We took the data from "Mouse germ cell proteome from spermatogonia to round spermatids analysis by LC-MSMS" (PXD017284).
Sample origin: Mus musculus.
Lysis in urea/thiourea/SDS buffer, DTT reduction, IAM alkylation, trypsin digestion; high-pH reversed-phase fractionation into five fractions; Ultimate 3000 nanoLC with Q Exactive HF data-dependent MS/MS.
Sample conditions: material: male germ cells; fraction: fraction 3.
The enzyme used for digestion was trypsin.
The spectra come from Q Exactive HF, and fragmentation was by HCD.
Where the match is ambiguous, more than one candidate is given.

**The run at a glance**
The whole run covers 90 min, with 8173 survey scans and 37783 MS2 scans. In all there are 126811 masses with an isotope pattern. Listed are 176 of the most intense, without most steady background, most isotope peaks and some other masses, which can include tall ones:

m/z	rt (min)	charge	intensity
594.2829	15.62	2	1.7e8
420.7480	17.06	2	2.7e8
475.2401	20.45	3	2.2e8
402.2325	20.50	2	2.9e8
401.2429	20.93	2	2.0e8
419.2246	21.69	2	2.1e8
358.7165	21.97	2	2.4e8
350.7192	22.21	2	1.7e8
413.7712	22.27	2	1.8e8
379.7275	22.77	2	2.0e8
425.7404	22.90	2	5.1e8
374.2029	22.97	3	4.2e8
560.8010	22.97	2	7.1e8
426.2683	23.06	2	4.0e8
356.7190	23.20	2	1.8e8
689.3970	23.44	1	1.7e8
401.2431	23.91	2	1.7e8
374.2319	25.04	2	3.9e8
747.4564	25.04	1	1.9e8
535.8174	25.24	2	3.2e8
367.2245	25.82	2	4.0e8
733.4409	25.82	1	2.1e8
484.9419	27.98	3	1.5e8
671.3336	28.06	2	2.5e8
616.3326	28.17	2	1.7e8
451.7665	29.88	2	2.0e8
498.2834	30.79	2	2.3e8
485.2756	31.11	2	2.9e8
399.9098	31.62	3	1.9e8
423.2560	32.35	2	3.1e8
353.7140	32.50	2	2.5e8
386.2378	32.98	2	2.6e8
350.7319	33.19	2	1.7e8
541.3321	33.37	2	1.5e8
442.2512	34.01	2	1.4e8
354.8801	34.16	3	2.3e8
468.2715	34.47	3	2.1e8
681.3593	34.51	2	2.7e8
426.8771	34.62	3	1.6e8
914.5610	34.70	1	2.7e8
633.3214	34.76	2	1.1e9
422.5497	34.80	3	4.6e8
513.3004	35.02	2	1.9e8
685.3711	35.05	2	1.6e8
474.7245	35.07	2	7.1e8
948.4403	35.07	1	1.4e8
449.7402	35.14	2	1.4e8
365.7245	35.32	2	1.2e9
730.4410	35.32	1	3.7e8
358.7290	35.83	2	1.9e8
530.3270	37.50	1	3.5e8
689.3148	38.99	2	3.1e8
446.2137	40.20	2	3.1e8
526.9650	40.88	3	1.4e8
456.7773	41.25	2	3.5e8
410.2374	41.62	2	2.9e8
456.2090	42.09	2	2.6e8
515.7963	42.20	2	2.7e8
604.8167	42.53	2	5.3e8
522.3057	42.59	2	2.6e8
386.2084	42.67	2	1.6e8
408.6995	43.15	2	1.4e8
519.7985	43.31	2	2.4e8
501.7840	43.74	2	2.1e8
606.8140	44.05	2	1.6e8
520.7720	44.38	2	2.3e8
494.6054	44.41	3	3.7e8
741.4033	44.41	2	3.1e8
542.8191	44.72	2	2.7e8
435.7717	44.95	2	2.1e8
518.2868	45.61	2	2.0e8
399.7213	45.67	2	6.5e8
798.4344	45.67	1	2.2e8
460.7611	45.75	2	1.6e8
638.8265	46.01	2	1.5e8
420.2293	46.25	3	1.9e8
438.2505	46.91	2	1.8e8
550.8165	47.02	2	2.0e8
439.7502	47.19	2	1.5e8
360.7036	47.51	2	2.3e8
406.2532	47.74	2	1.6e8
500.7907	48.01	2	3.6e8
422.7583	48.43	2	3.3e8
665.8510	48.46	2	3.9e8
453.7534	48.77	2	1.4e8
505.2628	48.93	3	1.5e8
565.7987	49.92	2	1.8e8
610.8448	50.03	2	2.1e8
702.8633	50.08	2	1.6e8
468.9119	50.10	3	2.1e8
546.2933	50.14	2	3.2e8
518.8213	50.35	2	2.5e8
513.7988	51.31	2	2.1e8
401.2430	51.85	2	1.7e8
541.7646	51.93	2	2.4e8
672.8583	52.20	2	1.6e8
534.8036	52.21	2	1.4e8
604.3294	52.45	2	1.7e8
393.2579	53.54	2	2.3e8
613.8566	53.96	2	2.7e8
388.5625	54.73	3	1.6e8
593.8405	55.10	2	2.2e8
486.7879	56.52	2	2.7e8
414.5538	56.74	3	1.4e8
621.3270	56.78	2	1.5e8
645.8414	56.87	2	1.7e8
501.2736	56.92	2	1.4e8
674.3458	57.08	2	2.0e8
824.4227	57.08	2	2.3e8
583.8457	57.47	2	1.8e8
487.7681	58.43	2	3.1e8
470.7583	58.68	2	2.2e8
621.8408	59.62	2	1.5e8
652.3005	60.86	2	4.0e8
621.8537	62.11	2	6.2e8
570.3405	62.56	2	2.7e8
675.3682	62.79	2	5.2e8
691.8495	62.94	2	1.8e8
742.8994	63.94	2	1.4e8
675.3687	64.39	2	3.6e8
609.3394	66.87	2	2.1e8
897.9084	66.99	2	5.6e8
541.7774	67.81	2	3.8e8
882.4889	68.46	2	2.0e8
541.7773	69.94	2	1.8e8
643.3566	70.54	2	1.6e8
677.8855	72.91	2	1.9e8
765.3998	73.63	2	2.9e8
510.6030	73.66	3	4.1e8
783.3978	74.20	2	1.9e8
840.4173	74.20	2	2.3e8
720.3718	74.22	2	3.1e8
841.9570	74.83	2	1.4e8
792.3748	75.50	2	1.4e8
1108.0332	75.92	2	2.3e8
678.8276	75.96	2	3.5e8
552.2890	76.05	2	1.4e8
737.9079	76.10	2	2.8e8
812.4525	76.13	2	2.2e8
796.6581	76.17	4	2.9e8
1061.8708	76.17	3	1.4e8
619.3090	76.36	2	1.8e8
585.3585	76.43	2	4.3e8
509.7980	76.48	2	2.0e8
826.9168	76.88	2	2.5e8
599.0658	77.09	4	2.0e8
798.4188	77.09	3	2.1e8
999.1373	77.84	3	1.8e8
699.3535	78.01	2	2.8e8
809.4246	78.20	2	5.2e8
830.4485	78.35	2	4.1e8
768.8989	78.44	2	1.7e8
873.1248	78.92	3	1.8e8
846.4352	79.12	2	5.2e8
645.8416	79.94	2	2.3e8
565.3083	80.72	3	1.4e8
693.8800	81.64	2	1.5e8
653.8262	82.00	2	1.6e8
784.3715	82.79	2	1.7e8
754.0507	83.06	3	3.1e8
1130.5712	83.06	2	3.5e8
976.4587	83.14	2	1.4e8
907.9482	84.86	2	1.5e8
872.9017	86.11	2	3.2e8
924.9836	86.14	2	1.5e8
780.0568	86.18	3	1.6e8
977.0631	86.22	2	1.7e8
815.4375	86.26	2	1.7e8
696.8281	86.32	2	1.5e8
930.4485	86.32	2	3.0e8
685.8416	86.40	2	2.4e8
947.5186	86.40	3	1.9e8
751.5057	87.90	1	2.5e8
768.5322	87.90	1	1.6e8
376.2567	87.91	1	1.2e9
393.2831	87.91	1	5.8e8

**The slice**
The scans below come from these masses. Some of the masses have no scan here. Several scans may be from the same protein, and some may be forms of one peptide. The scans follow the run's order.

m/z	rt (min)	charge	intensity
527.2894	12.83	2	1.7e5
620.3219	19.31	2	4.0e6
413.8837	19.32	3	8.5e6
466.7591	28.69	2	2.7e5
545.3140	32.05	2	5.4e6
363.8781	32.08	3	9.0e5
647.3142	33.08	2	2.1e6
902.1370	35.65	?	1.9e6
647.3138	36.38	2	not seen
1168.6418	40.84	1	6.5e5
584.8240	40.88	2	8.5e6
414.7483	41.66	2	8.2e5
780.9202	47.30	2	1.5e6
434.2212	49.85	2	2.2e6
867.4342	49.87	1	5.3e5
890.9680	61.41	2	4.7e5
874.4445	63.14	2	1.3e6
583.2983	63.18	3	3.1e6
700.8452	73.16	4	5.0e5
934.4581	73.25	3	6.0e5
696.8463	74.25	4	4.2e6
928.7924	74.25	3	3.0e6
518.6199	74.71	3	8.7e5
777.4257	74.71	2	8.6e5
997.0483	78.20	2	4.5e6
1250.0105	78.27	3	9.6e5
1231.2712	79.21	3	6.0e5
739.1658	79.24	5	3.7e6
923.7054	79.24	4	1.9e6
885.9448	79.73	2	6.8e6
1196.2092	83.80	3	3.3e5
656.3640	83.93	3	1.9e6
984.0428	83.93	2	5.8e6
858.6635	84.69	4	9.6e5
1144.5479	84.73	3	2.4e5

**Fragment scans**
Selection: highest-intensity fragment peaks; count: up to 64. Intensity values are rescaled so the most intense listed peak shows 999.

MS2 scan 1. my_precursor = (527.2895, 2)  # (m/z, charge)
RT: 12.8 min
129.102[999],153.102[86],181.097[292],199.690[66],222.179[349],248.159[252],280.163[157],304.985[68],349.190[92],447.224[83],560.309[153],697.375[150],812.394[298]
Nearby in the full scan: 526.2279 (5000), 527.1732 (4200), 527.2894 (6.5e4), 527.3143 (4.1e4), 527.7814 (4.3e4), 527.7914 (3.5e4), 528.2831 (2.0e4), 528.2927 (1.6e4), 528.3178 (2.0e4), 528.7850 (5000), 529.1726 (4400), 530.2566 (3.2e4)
Peak identities: {"y6": 560.31, "y7": 697.38, "y7(2+)": 349.19, "y8": 812.39}
Suggested sequence: KLDHSGLGAR
Match probability: 0.75
Other possibilities: IKDHLQSGR (0.15)

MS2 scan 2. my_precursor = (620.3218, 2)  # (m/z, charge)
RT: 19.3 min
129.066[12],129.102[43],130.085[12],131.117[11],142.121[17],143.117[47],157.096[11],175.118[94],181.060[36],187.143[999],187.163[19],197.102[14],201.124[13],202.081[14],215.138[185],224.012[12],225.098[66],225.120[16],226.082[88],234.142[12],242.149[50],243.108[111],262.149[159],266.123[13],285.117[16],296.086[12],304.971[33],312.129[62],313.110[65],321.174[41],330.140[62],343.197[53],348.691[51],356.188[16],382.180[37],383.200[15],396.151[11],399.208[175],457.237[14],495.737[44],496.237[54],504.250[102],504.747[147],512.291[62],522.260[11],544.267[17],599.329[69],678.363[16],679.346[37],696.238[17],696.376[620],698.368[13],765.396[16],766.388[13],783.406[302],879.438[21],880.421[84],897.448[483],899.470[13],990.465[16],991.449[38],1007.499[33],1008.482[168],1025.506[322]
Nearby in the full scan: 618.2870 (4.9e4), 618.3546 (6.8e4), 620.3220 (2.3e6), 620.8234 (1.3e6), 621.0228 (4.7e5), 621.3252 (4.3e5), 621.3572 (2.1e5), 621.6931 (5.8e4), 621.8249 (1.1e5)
Peak identities: {"y1": 175.12, "y2": 262.15, "y3": 399.21, "y4": 512.29, "y6": 696.38, "y6(2+)": 348.69, "y7": 783.41, "y8": 897.45, "y9": 1025.51, "b2": 215.14, "b3": 343.20, "b4": 457.24, "b5": 544.27, "y3-17": 382.18, "y6-18": 678.36, "y6-17": 679.35, "y7-18": 765.40, "y7-18(2+)": 383.20, "y8-18": 879.44, "y8-17": 880.42, "y9-18": 1007.50, "y9-17": 1008.48, "y9-18(2+)": 504.25, "y9-17(2+)": 504.75, "a2": 187.14, "internal-HS-28": 197.10, "internal-SL": 201.12, "internal-NS": 202.08, "internal-HS": 225.10, "internal-LQ": 242.15, "internal-QN": 243.11, "internal-QNS-18": 312.13, "internal-QNS": 330.14, "internal-LQN": 356.19, "internal-PSLHS": 522.26}
Suggested sequence: TLQNSPSLHSR
Match probability: 0.99

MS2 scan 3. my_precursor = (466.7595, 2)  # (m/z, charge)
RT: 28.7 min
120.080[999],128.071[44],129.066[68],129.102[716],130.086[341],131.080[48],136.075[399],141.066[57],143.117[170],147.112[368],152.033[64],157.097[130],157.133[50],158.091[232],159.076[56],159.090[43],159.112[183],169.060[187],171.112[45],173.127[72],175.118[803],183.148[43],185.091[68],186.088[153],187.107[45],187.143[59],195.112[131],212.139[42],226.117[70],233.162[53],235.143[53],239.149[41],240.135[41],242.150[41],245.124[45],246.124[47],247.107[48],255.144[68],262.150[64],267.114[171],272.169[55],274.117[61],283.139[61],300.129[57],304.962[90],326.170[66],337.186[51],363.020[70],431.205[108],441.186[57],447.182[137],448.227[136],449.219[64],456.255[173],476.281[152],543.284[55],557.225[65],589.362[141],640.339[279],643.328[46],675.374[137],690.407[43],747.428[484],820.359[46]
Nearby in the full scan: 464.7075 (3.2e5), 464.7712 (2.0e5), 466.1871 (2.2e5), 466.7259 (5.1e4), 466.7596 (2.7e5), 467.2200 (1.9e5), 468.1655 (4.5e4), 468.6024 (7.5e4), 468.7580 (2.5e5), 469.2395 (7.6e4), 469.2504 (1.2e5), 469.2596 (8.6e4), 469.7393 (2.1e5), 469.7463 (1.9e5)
Peak identities: {"y1": 175.12, "y2": 262.15, "y4": 476.28, "y5": 589.36, "y6": 690.41, "y7": 747.43, "b2": 186.09, "y2-17": 245.12, "b2-17": 169.06, "a2": 158.09}
Suggested sequence: GQGTLTLSR
Match probability: 0.99

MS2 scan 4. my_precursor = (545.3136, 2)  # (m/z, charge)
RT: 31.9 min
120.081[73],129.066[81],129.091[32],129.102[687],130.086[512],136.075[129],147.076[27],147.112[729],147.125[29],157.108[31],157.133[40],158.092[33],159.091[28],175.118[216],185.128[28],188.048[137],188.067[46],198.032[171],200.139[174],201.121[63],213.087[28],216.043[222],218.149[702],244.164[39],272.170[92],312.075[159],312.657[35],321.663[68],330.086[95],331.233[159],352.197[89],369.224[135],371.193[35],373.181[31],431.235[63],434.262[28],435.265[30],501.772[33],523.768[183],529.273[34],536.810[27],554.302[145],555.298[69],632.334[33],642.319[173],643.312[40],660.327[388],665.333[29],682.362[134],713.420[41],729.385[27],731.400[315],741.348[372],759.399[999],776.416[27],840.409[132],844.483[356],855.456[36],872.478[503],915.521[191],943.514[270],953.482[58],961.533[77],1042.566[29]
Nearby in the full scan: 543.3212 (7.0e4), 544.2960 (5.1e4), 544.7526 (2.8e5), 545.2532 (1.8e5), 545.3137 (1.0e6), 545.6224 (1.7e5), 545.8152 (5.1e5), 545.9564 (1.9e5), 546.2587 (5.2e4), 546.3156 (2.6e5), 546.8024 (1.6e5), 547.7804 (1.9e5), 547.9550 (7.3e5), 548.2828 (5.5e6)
Peak identities: {"y1": 147.11, "y2": 218.15, "y3": 331.23, "b3": 373.18, "b6": 660.33, "b7": 759.40, "b8": 872.48, "b9": 943.51, "y1-18": 129.10, "y1-17": 130.09, "y2-18": 200.14, "y2-17": 201.12, "b6-18": 642.32, "b6-18(2+)": 321.66, "b7-18(2+)": 371.19, "b8-17": 855.46, "a6": 632.33, "a7": 731.40, "a8": 844.48, "a9": 915.52, "internal-LA-28": 157.13, "internal-LA": 185.13}
Suggested sequence: RSEISSVLAK
Match probability: 0.99
Likely interfering peptide: RPSTSPDVLQGQPPR, charge 3, m/z 545.62; its peaks: y1 175.12, y2 272.17, y3 369.22, b5 529.27, y5 554.30, y6 682.36, b7 741.35

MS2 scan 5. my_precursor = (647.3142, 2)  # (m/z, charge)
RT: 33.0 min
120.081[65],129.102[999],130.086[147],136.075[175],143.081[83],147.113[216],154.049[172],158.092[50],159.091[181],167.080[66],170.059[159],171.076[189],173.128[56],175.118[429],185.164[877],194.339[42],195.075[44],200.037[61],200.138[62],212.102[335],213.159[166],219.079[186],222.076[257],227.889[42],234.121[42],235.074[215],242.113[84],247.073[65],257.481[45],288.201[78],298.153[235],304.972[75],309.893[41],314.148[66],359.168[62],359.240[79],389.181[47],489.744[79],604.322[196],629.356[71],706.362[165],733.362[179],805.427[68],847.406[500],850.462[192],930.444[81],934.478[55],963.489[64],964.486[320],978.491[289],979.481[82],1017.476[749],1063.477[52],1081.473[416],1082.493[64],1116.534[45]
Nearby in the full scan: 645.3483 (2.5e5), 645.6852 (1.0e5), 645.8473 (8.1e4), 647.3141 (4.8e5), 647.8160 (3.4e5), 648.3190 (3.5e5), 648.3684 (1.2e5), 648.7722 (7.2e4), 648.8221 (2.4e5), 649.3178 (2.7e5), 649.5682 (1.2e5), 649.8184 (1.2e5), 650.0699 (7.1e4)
Peak identities: {"y1": 175.12, "y2": 288.20, "y3": 359.24, "y5": 604.32, "y6": 733.36, "y7": 847.41, "y9": 1081.47, "b2": 213.16, "y1-17": 158.09, "y8-64": 930.44, "y9-64": 1017.48, "a2": 185.16}
Suggested sequence: IVSM[+15.9949]NENMALR
Match probability: 0.99

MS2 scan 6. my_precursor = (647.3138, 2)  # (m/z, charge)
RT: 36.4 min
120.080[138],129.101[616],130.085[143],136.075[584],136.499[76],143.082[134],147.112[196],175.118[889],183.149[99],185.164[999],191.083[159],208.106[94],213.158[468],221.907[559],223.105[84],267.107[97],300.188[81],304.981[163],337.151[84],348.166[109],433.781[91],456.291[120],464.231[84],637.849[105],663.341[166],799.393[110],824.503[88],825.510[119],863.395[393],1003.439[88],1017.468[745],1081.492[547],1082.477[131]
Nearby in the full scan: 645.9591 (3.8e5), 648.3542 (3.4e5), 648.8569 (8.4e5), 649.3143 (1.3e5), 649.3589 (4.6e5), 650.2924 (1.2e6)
Peak identities: {"y1": 175.12, "y7": 863.40, "b2": 213.16, "b3": 300.19, "y9-64": 1017.47, "a2": 185.16}
Suggested sequence: IVSMNENM[+15.9949]ALR
Match probability: 0.90

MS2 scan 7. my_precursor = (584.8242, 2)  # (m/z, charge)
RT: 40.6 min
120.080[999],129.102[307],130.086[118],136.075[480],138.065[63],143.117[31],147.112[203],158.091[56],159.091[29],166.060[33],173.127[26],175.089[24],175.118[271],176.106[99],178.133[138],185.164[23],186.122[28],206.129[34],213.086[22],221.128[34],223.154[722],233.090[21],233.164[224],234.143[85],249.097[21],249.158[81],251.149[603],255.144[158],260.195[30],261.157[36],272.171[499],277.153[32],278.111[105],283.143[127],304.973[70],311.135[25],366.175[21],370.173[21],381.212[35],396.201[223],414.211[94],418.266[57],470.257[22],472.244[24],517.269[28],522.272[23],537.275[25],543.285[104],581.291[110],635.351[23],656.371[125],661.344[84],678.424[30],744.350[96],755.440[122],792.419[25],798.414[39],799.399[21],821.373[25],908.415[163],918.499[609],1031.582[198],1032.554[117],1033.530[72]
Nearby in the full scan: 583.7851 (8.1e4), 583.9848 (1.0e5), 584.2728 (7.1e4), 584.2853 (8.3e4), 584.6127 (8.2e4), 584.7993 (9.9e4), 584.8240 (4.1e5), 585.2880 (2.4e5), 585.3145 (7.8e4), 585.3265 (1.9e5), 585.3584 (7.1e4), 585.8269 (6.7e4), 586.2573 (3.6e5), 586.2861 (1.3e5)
Peak identities: {"y1": 175.12, "y2": 272.17, "y4": 472.24, "y5": 543.29, "y6": 656.37, "y7": 755.44, "y8": 918.50, "y9": 1031.58, "b2": 251.15, "b3": 414.21, "y1-17": 158.09, "y2-17": 255.14, "b3-18": 396.20, "a2": 223.15, "internal-LY-28": 249.16, "internal-LY": 277.15, "Imm-Y": 136.08}
Suggested sequence: HLYVLAAEPR
Match probability: 0.99

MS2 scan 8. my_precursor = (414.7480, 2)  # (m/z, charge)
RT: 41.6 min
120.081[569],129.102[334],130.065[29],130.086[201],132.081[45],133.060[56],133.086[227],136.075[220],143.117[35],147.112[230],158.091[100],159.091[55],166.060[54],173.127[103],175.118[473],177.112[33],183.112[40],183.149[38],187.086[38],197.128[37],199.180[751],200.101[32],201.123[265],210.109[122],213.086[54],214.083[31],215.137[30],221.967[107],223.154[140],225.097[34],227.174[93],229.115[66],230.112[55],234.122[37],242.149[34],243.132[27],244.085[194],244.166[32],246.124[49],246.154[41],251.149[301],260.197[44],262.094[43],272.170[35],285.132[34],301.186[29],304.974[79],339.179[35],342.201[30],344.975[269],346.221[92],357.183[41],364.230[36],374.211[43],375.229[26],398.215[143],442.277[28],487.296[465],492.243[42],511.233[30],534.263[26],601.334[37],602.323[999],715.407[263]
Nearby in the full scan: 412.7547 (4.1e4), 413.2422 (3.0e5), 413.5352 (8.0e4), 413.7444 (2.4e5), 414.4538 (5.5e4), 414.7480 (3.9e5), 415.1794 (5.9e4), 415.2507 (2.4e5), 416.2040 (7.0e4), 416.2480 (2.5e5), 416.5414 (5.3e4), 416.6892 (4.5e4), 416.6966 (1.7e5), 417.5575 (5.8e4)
Peak identities: {"y1": 175.12, "y2": 246.15, "y3": 374.21, "y4": 487.30, "y5": 602.32, "y6": 715.41, "b2": 227.17, "b3": 342.20, "y1-17": 158.09, "y3-17": 357.18, "a2": 199.18}
Suggested sequence: LLDLQAR
Match probability: 0.99

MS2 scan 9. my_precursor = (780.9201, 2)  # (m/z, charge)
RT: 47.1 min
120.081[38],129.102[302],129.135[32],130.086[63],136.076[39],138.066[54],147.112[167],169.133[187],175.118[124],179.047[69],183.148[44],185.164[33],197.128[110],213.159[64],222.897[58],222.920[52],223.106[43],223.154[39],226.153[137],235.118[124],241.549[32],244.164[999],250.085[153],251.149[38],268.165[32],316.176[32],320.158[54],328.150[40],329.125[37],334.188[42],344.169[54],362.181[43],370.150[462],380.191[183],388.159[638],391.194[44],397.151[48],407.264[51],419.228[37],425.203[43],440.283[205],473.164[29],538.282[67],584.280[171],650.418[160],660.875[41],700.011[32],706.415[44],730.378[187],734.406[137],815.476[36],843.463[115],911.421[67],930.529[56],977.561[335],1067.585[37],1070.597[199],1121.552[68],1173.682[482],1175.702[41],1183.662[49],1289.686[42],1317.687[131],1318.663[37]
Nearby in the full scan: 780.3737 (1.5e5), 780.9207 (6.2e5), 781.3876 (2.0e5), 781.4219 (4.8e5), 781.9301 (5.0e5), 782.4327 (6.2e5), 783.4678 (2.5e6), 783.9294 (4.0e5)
Peak identities: {"y1": 147.11, "y2": 244.16, "y4": 440.28, "y6": 650.42, "y9": 977.56, "y11": 1173.68, "b3": 388.16, "b5": 584.28, "b8": 911.42, "b10": 1121.55, "b12": 1317.69, "y1-18": 129.10, "y1-17": 130.09, "y2-18": 226.15, "b3-18": 370.15, "a2": 223.11, "a12": 1289.69, "internal-PV-28": 169.13, "internal-PV": 197.13, "internal-HP": 235.12, "internal-PTE": 328.15, "internal-HPV": 334.19, "internal-PLPV": 407.26, "internal-PTEP": 425.20, "internal-PTEPL": 538.28, "Imm-Y": 136.08}
Suggested sequence: SYHPVPTEPLPVPK
Match probability: 0.90

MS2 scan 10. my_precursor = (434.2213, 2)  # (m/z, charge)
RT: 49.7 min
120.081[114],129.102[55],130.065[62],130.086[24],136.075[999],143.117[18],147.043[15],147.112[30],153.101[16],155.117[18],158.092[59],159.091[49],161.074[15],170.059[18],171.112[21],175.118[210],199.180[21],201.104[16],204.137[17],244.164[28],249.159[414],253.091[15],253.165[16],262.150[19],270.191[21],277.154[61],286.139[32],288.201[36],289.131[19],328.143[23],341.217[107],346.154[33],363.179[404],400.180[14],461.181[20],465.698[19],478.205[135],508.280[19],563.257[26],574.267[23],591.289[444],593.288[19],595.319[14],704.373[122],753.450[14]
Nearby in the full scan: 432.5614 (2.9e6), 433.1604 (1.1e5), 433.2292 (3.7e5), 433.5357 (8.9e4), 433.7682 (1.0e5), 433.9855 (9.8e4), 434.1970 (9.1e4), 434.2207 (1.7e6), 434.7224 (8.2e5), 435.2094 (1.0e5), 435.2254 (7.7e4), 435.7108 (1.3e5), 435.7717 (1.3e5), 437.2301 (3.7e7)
Peak identities: {"y1": 175.12, "y3": 363.18, "y4": 478.21, "y5": 591.29, "y6": 704.37, "b2": 277.15, "y1-17": 158.09, "y2-17": 289.13, "y3-17": 346.15, "y4-17": 461.18, "y5-17": 574.27, "a2": 249.16, "internal-LDG": 286.14, "Imm-Y": 136.08}
Suggested sequence: YLLDGMR
Match probability: 0.99

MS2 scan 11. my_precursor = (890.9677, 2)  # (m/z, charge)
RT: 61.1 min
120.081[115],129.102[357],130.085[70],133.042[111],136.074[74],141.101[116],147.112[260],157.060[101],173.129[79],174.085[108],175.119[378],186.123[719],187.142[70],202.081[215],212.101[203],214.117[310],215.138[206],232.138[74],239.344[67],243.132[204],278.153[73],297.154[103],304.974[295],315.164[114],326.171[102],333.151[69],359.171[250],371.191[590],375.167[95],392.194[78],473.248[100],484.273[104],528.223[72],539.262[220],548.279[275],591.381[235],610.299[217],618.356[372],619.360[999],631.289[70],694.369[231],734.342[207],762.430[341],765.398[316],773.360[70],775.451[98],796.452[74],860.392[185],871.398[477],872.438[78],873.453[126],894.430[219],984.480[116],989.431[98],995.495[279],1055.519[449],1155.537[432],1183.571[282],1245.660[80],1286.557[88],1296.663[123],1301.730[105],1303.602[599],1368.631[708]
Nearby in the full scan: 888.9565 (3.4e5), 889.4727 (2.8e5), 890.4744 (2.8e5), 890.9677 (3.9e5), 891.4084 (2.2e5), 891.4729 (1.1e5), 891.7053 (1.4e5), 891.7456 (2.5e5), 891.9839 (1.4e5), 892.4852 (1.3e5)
Peak identities: {"y1": 175.12, "y5": 548.28, "y7": 734.34, "y8": 871.40, "y9": 984.48, "y10": 1055.52, "y11": 1183.57, "y12": 1296.66, "b2": 243.13, "b3": 371.19, "b4": 484.27, "b7": 796.45, "a2": 215.14}
Suggested sequence: LEQLLQALHADSQASR isolated at M+1
Match probability: 0.99

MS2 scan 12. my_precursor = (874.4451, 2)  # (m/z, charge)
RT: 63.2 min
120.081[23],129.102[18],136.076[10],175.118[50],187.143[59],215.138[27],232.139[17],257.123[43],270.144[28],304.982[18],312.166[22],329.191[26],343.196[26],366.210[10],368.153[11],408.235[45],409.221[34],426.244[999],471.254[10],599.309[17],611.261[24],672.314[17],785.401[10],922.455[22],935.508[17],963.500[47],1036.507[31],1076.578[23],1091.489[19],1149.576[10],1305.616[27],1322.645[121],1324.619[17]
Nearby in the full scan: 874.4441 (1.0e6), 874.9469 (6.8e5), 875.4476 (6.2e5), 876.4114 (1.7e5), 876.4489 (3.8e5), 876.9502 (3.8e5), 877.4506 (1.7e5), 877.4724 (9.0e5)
Peak identities: {"y1": 175.12, "y2": 232.14, "y3": 329.19, "y4": 426.24, "y6": 672.31, "y7": 785.40, "y8": 922.46, "y10": 1149.58, "b2": 215.14, "b3": 343.20, "b4": 471.25, "b5": 599.31, "b8": 963.50, "b9": 1076.58, "b11": 1322.65, "y3-17": 312.17, "y4-18": 408.24, "y4-17": 409.22, "b11-17": 1305.62, "a2": 187.14, "internal-QQ": 257.12}
Suggested sequence: TLQQQINHIMDPPGR
Match probability: 0.99

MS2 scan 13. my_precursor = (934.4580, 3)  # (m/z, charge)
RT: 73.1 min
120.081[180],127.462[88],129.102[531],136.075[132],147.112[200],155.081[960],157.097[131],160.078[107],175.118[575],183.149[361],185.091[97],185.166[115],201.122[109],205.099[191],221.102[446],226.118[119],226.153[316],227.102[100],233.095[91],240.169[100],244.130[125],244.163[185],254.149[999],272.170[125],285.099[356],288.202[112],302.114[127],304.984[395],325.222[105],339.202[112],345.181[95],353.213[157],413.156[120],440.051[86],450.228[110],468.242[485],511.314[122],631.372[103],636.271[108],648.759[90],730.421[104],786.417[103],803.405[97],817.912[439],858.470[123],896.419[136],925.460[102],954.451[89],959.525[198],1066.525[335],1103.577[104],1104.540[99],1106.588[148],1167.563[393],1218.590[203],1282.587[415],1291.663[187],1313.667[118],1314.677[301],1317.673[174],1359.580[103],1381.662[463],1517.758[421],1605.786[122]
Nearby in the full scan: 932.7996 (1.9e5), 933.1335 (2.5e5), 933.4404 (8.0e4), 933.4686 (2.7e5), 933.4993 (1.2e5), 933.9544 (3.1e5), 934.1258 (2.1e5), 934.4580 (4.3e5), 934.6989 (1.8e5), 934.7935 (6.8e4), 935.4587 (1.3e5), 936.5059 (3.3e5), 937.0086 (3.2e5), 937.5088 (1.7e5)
Peak identities: {"y1": 175.12, "y2": 272.17, "y6": 730.42, "y7": 858.47, "y8": 959.53, "y9": 1106.59, "y11": 1291.66, "y13": 1517.76, "b2": 285.10, "b3": 413.16, "b2-64": 221.10, "Imm-F": 120.08}
Suggested sequence: M[+15.9949]HQGQLEIDKSPEGQFTQLMTLPR isolated at M+1
Match probability: 0.90

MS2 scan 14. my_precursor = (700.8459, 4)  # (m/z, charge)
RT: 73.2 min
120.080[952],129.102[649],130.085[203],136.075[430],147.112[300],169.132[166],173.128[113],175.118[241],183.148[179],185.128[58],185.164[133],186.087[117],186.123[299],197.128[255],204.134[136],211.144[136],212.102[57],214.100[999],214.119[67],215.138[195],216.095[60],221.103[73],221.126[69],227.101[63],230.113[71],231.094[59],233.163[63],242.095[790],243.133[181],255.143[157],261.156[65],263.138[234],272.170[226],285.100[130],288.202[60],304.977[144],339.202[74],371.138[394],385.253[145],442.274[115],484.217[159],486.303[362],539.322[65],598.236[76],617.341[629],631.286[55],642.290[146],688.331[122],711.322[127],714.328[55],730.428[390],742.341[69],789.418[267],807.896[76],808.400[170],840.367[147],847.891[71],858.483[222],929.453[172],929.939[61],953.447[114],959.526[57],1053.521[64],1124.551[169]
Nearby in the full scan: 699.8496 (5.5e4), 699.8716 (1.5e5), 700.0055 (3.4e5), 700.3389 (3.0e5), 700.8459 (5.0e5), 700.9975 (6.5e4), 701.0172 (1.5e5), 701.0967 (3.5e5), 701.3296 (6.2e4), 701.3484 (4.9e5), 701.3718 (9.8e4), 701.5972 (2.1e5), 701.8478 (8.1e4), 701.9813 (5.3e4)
Peak identities: {"y1": 175.12, "y2": 272.17, "y3": 385.25, "y4": 486.30, "y5": 617.34, "y6": 730.43, "y7": 858.48, "y8": 959.53, "b2": 285.10, "b5": 598.24, "b6": 711.32, "b7": 840.37, "b8": 953.45, "b15(2+)": 847.89, "y2-17": 255.14, "b2-64": 221.10, "Imm-F": 120.08}
Suggested sequence: M[+15.9949]HQGQLEIDKSPEGQFTQLMTLPR
Match probability: 0.99

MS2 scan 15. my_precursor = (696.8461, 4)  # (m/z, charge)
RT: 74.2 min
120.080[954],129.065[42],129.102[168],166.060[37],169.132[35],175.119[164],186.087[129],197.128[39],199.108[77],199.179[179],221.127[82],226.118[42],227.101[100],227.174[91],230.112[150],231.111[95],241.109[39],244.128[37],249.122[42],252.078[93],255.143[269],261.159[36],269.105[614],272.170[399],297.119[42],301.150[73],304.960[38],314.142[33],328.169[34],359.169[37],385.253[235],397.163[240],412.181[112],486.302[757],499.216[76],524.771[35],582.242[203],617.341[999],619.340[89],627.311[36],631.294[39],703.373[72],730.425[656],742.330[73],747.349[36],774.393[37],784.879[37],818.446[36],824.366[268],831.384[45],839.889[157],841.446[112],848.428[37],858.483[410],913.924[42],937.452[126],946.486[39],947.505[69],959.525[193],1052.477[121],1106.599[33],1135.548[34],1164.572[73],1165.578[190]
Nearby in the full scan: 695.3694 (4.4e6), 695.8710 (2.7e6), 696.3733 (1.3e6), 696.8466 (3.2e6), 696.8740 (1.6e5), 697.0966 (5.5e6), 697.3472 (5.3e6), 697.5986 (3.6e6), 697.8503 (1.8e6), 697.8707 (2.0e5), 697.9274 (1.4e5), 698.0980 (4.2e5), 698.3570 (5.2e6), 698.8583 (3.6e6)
Relative to scan 14, the neutral mass is about 16.00 Da lighter. Shared peaks include scan 14's y1, y2, y3, y4, y5, y6, y7 and y8. Shifted by that mass, divided by the ion's charge: scan 14's b2 to 269.11, b5 to 582.24, b7 to 824.37, b8 to 937.45, b15(2+) to 839.89.
Peak identities: {"y1": 175.12, "y2": 272.17, "y3": 385.25, "y4": 486.30, "y5": 617.34, "y6": 730.43, "y7": 858.48, "y8": 959.53, "y9": 1106.60, "b2": 269.11, "b3": 397.16, "b5": 582.24, "b7": 824.37, "b8": 937.45, "b9": 1052.48, "b13(2+)": 747.35, "b15(2+)": 839.89, "y2-17": 255.14, "b15-17(2+)": 831.38, "a2": 241.11, "internal-QG": 186.09, "internal-PE-28": 199.11, "internal-FT-28": 221.13, "internal-PE": 227.10, "internal-TQ": 230.11, "internal-FT-18": 231.11, "internal-DK": 244.13, "internal-FT": 249.12, "internal-QGQ": 314.14, "internal-PEGQ": 412.18, "Imm-F": 120.08}
Suggested sequence: MHQGQLEIDKSPEGQFTQLMTLPR
Match probability: 0.99

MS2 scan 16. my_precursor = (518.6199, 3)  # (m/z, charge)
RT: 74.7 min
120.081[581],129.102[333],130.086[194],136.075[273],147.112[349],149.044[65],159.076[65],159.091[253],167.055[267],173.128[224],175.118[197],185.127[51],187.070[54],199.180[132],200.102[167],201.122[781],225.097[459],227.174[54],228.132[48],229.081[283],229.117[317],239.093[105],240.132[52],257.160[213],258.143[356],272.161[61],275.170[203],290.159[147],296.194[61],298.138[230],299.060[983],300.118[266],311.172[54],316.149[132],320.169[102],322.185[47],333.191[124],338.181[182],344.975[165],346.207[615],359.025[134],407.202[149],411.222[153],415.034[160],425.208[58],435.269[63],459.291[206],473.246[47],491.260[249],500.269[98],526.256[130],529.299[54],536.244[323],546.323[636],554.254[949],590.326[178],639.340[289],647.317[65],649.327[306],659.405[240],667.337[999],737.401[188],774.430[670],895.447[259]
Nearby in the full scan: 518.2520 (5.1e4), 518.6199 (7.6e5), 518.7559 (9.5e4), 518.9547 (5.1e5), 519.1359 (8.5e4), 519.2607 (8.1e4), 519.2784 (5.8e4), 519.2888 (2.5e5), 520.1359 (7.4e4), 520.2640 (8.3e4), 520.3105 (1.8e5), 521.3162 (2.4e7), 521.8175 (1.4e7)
Peak identities: {"y1": 147.11, "y2": 275.17, "y3": 346.21, "y4": 459.29, "y5": 546.32, "y6": 659.41, "y7": 774.43, "b2": 225.10, "b3": 338.18, "b4": 425.21, "b5": 554.25, "b6": 667.34, "b8": 895.45, "y1-18": 129.10, "y1-17": 130.09, "y2-18": 257.16, "y2-17": 258.14, "y5-17": 529.30, "b3-18": 320.17, "b4-18": 407.20, "b5-18": 536.24, "b6-18": 649.33, "a5": 526.26, "a6": 639.34, "internal-SL-28": 173.13, "internal-IA": 185.13, "internal-LI-28": 199.18, "internal-AQ": 200.10, "internal-SL": 201.12, "internal-LI": 227.17, "internal-ID": 229.12, "internal-SIA": 272.16, "internal-DIS-18": 298.14, "internal-DIS": 316.15}
Suggested sequence: HSLSELIDISIAQK
Match probability: 0.99

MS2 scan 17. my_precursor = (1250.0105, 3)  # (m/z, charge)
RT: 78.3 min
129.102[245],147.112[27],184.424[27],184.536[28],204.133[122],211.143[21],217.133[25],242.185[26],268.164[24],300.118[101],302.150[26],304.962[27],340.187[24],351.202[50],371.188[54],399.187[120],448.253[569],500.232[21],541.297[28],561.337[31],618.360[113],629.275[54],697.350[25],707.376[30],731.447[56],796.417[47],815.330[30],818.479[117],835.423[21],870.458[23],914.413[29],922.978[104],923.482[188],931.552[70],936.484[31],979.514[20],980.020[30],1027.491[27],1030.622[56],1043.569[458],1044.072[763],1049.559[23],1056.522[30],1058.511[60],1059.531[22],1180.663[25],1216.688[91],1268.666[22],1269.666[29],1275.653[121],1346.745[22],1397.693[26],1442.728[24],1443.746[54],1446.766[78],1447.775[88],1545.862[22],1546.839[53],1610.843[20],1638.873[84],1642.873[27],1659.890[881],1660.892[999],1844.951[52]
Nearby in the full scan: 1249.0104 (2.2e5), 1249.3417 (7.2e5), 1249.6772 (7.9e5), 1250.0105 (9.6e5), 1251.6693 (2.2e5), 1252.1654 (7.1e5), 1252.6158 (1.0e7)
Peak identities: no assignments
Suggested sequence: unidentified

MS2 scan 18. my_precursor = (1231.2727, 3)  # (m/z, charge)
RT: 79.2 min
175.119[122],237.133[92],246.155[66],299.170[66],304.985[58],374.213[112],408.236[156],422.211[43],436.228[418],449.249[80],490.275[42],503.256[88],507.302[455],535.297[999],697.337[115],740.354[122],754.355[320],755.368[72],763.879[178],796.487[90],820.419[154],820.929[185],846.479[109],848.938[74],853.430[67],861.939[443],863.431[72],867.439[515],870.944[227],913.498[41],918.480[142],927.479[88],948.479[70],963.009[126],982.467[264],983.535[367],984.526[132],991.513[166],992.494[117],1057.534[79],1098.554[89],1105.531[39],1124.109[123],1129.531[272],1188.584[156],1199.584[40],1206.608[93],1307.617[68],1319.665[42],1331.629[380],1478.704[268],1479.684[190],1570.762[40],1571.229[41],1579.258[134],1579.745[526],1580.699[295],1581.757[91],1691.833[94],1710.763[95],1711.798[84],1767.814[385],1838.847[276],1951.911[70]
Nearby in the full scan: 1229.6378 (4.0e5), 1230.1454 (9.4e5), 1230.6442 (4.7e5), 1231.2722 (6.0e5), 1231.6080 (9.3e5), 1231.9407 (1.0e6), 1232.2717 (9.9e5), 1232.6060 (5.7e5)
Peak identities: {"y1": 175.12, "y2": 246.16, "y3": 374.21, "y4": 503.26, "y6": 697.34, "y7": 754.36, "y8": 867.44, "y9": 982.47, "y10": 1129.53, "y12": 1331.63, "y13": 1478.70, "y14": 1579.75, "y15": 1710.76, "y16": 1767.81, "y17": 1838.85, "y18": 1951.91, "y29(2+)": 1579.26, "b3": 299.17, "b4": 436.23, "b5": 535.30, "b8": 846.48, "b9": 983.54, "b14(2+)": 763.88, "b15(2+)": 820.42, "b16(2+)": 870.94, "b17(2+)": 927.48, "b18(2+)": 963.01, "b19(2+)": 991.51, "y29-17(2+)": 1570.76, "b14-17(2+)": 755.37, "b16-18(2+)": 861.94, "b17-18(2+)": 918.48, "b21-18(2+)": 1098.55, "a4": 408.24, "a5": 507.30, "internal-HV": 237.13, "internal-GQHV": 422.21, "internal-PTLH": 449.25}
Suggested sequence: LGQHVPTLHPTSEELTIAGMTFTTFDLGGHEQAR
Match probability: 0.99

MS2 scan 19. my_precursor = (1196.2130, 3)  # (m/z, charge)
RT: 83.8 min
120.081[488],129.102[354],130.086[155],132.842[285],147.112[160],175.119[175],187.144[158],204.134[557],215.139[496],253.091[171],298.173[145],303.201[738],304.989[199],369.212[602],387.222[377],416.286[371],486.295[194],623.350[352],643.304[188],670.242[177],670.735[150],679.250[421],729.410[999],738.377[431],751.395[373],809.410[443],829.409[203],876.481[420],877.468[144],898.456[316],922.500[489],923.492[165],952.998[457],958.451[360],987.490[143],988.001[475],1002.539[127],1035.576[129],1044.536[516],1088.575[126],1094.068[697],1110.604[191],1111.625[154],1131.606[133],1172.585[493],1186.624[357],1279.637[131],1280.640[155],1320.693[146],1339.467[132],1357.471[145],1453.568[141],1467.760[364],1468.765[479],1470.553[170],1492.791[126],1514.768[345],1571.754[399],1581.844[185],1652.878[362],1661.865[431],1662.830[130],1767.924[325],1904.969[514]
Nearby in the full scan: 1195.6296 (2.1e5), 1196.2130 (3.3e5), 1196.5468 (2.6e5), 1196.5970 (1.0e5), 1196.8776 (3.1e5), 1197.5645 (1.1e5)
Peak identities: no assignments
Suggested sequence: not identified

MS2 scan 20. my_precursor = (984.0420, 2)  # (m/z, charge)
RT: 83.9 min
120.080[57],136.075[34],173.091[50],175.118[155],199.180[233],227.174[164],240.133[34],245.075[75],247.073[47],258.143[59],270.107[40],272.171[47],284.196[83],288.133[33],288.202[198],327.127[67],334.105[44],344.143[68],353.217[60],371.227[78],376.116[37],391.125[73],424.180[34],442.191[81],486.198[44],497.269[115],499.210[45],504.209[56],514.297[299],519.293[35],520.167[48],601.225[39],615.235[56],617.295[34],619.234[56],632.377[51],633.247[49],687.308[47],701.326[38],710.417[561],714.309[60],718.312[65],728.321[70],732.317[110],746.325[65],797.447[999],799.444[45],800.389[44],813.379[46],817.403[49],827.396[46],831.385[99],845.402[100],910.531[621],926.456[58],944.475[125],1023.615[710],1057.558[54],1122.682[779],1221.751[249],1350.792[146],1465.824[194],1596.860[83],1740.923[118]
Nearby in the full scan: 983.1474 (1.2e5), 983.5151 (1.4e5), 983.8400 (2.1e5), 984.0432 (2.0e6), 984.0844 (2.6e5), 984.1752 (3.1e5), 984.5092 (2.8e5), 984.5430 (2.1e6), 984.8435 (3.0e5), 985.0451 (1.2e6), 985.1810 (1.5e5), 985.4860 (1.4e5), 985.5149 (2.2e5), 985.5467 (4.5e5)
Peak identities: {"y1": 175.12, "y2": 288.20, "y4": 514.30, "y6": 710.42, "y7": 797.45, "y8": 910.53, "y9": 1023.62, "y10": 1122.68, "y11": 1221.75, "y12": 1350.79, "y13": 1465.82, "y14": 1596.86, "y16": 1740.92, "b2": 227.17, "b3": 284.20, "b4": 371.23, "b6": 617.30, "b8": 845.40, "b9": 944.48, "b10": 1057.56, "y4-17": 497.27, "b4-18": 353.22, "b7-18": 728.32, "b8-18": 827.40, "b9-18": 926.46, "a2": 199.18, "a8": 817.40, "internal-LGS-18": 240.13, "internal-DE": 245.08, "internal-MD": 247.07, "internal-LGS": 258.14, "internal-SMD": 334.11, "internal-DEV": 344.14, "internal-MDE": 376.12, "internal-GSMD": 391.13}
Suggested sequence: LLGSMDEVVLLSPVPELR
Match probability: 0.99

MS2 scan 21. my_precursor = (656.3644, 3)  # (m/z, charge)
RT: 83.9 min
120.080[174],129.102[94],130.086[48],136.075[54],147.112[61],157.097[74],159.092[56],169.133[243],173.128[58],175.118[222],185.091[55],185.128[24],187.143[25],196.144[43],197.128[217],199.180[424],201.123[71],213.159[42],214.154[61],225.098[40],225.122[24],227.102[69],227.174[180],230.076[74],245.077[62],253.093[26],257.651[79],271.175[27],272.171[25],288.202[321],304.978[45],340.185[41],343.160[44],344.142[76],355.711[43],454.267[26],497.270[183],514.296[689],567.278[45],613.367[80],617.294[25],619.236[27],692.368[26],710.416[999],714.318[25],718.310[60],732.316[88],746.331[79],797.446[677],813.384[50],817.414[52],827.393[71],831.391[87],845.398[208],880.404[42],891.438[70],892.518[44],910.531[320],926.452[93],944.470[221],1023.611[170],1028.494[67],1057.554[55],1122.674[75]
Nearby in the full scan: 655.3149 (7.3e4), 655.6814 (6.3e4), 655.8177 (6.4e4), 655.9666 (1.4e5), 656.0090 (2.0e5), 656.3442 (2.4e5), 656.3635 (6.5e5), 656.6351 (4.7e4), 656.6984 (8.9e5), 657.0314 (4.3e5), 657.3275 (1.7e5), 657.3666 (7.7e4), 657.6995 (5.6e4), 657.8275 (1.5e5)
The same neutral mass as scan 20, at another charge and at about the same time. Shared peaks include scan 20's y1, y2, y4, y6, y7, y8, y9 and y10.
Peak identities: {"y1": 175.12, "y2": 288.20, "y4": 514.30, "y4(2+)": 257.65, "y5": 613.37, "y6": 710.42, "y6(2+)": 355.71, "y7": 797.45, "y8": 910.53, "y9": 1023.61, "y10": 1122.67, "b2": 227.17, "b6": 617.29, "b7": 746.33, "b8": 845.40, "b9": 944.47, "b10": 1057.55, "y2-17": 271.18, "y4-17": 497.27, "y8-18": 892.52, "b8-18": 827.39, "b9-18": 926.45, "a2": 199.18, "a8": 817.41, "internal-SP-28": 157.10, "internal-PV-28": 169.13, "internal-LS-28": 173.13, "internal-SP": 185.09, "internal-PV": 197.13, "internal-LS": 201.12, "internal-VL": 213.16, "internal-PE": 227.10, "internal-DE": 245.08, "internal-PEL": 340.19, "internal-DEV": 344.14}
Suggested sequence: LLGSMDEVVLLSPVPELR
Match probability: 0.99

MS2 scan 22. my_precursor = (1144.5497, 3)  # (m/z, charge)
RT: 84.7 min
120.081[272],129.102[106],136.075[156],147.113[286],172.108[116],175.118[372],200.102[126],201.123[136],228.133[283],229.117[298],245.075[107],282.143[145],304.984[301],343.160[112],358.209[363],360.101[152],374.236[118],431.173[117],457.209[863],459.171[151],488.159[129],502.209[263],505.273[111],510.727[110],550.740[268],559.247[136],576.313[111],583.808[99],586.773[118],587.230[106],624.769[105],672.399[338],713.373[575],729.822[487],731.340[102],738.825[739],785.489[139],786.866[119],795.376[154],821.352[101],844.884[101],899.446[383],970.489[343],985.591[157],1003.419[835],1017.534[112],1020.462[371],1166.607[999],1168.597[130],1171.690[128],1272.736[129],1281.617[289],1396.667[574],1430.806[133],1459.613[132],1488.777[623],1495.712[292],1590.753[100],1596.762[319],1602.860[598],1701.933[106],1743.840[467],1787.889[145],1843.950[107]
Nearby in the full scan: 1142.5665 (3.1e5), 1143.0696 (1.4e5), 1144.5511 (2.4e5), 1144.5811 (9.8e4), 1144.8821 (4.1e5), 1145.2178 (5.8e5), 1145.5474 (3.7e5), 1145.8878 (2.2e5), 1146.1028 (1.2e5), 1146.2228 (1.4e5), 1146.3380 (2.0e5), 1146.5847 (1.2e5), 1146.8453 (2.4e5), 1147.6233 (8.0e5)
Peak identities: {"y1": 147.11, "y3": 374.24, "y4": 505.27, "y5": 576.31, "y6": 713.37, "y7": 899.45, "y8": 970.49, "y10": 1166.61, "y10(2+)": 583.81, "y11": 1281.62, "y12": 1396.67, "y13": 1495.71, "y14": 1596.76, "y15": 1743.84, "b2": 200.10, "b10": 1020.46, "b10(2+)": 510.73, "b11(2+)": 559.25, "b12(2+)": 624.77, "b14(2+)": 738.83, "b15(2+)": 795.38, "b16(2+)": 844.88, "y1-18": 129.10, "b10-17": 1003.42, "b10-17(2+)": 502.21, "b11-17(2+)": 550.74, "b14-17": 1459.61, "b14-18(2+)": 729.82, "b15-17(2+)": 786.87, "a2": 172.11, "internal-TV": 201.12, "internal-NL": 228.13, "internal-LD": 229.12, "internal-TVDD": 431.17, "internal-PMLD": 457.21, "Imm-F": 120.08}
Suggested sequence: QAGPSAHQENPMLDLVFTVDDPVAWHAMNLK
Match probability: 0.99

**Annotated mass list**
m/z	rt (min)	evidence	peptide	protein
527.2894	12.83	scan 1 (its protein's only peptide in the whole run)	KLDHSGLGAR (uncertain)	Rasal2, if the peptide is right (rests on one peptide)
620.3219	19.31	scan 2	TLQNSPSLHSR	Pex16
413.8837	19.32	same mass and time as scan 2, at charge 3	TLQNSPSLHSR	Pex16
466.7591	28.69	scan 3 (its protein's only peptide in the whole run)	GQGTLTLSR	Flywch1 (rests on one peptide)
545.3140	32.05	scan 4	RSEISSVLAK	Ddx31
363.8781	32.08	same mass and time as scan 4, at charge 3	RSEISSVLAK	Ddx31
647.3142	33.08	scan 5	IVSM[+15.9949]NENMALR	Tamm41
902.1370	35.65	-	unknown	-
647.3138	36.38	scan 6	IVSMNENM[+15.9949]ALR	Tamm41
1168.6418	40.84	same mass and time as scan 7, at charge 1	HLYVLAAEPR	Anapc1
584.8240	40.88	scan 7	HLYVLAAEPR	Anapc1
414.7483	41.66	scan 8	LLDLQAR	Syne3
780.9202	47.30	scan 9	SYHPVPTEPLPVPK	Anapc1
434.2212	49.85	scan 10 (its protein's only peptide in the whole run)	YLLDGMR	Usp16 (rests on one peptide)
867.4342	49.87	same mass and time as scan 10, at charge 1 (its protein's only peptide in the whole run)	YLLDGMR	Usp16 (rests on one peptide)
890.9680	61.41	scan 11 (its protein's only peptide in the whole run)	LEQLLQALHADSQASR isolated at M+1	Dgkh (rests on one peptide)
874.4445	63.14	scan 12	TLQQQINHIMDPPGR	Tamm41
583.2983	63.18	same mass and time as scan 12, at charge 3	TLQQQINHIMDPPGR	Tamm41
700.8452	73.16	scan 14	M[+15.9949]HQGQLEIDKSPEGQFTQLMTLPR	Tamm41
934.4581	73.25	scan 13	M[+15.9949]HQGQLEIDKSPEGQFTQLMTLPR isolated at M+1	Tamm41
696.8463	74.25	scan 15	MHQGQLEIDKSPEGQFTQLMTLPR	Tamm41
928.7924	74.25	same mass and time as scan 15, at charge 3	MHQGQLEIDKSPEGQFTQLMTLPR	Tamm41
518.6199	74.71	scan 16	HSLSELIDISIAQK	Anapc5
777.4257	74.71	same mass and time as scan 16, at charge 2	HSLSELIDISIAQK	Anapc5
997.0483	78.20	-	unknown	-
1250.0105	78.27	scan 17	unknown	-
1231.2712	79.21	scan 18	LGQHVPTLHPTSEELTIAGMTFTTFDLGGHEQAR	Sar1a
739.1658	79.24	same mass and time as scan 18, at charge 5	LGQHVPTLHPTSEELTIAGMTFTTFDLGGHEQAR	Sar1a
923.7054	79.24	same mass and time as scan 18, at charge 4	LGQHVPTLHPTSEELTIAGMTFTTFDLGGHEQAR	Sar1a
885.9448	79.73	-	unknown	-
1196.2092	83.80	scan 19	unknown	-
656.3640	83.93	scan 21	LLGSMDEVVLLSPVPELR	Anapc1
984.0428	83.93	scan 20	LLGSMDEVVLLSPVPELR	Anapc1
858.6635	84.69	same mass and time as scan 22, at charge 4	QAGPSAHQENPMLDLVFTVDDPVAWHAMNLK	Tamm41
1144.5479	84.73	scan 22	QAGPSAHQENPMLDLVFTVDDPVAWHAMNLK	Tamm41

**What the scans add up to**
- Scans 5, 6, 12, 13, 14, 15 and 22: 4 peptides of Phosphatidate cytidylyltransferase, mitochondrial (Tamm41, Q3TUH1). These scans cover residues 37-67, 140-150 and 230-268 of its 337 residues.
- Scans 7, 9, 20 and 21: 3 peptides of Anaphase-promoting complex subunit 1 (Anapc1, P53995). These scans cover residues 544-561, 1091-1104 and 1608-1617 of its 1944 residues.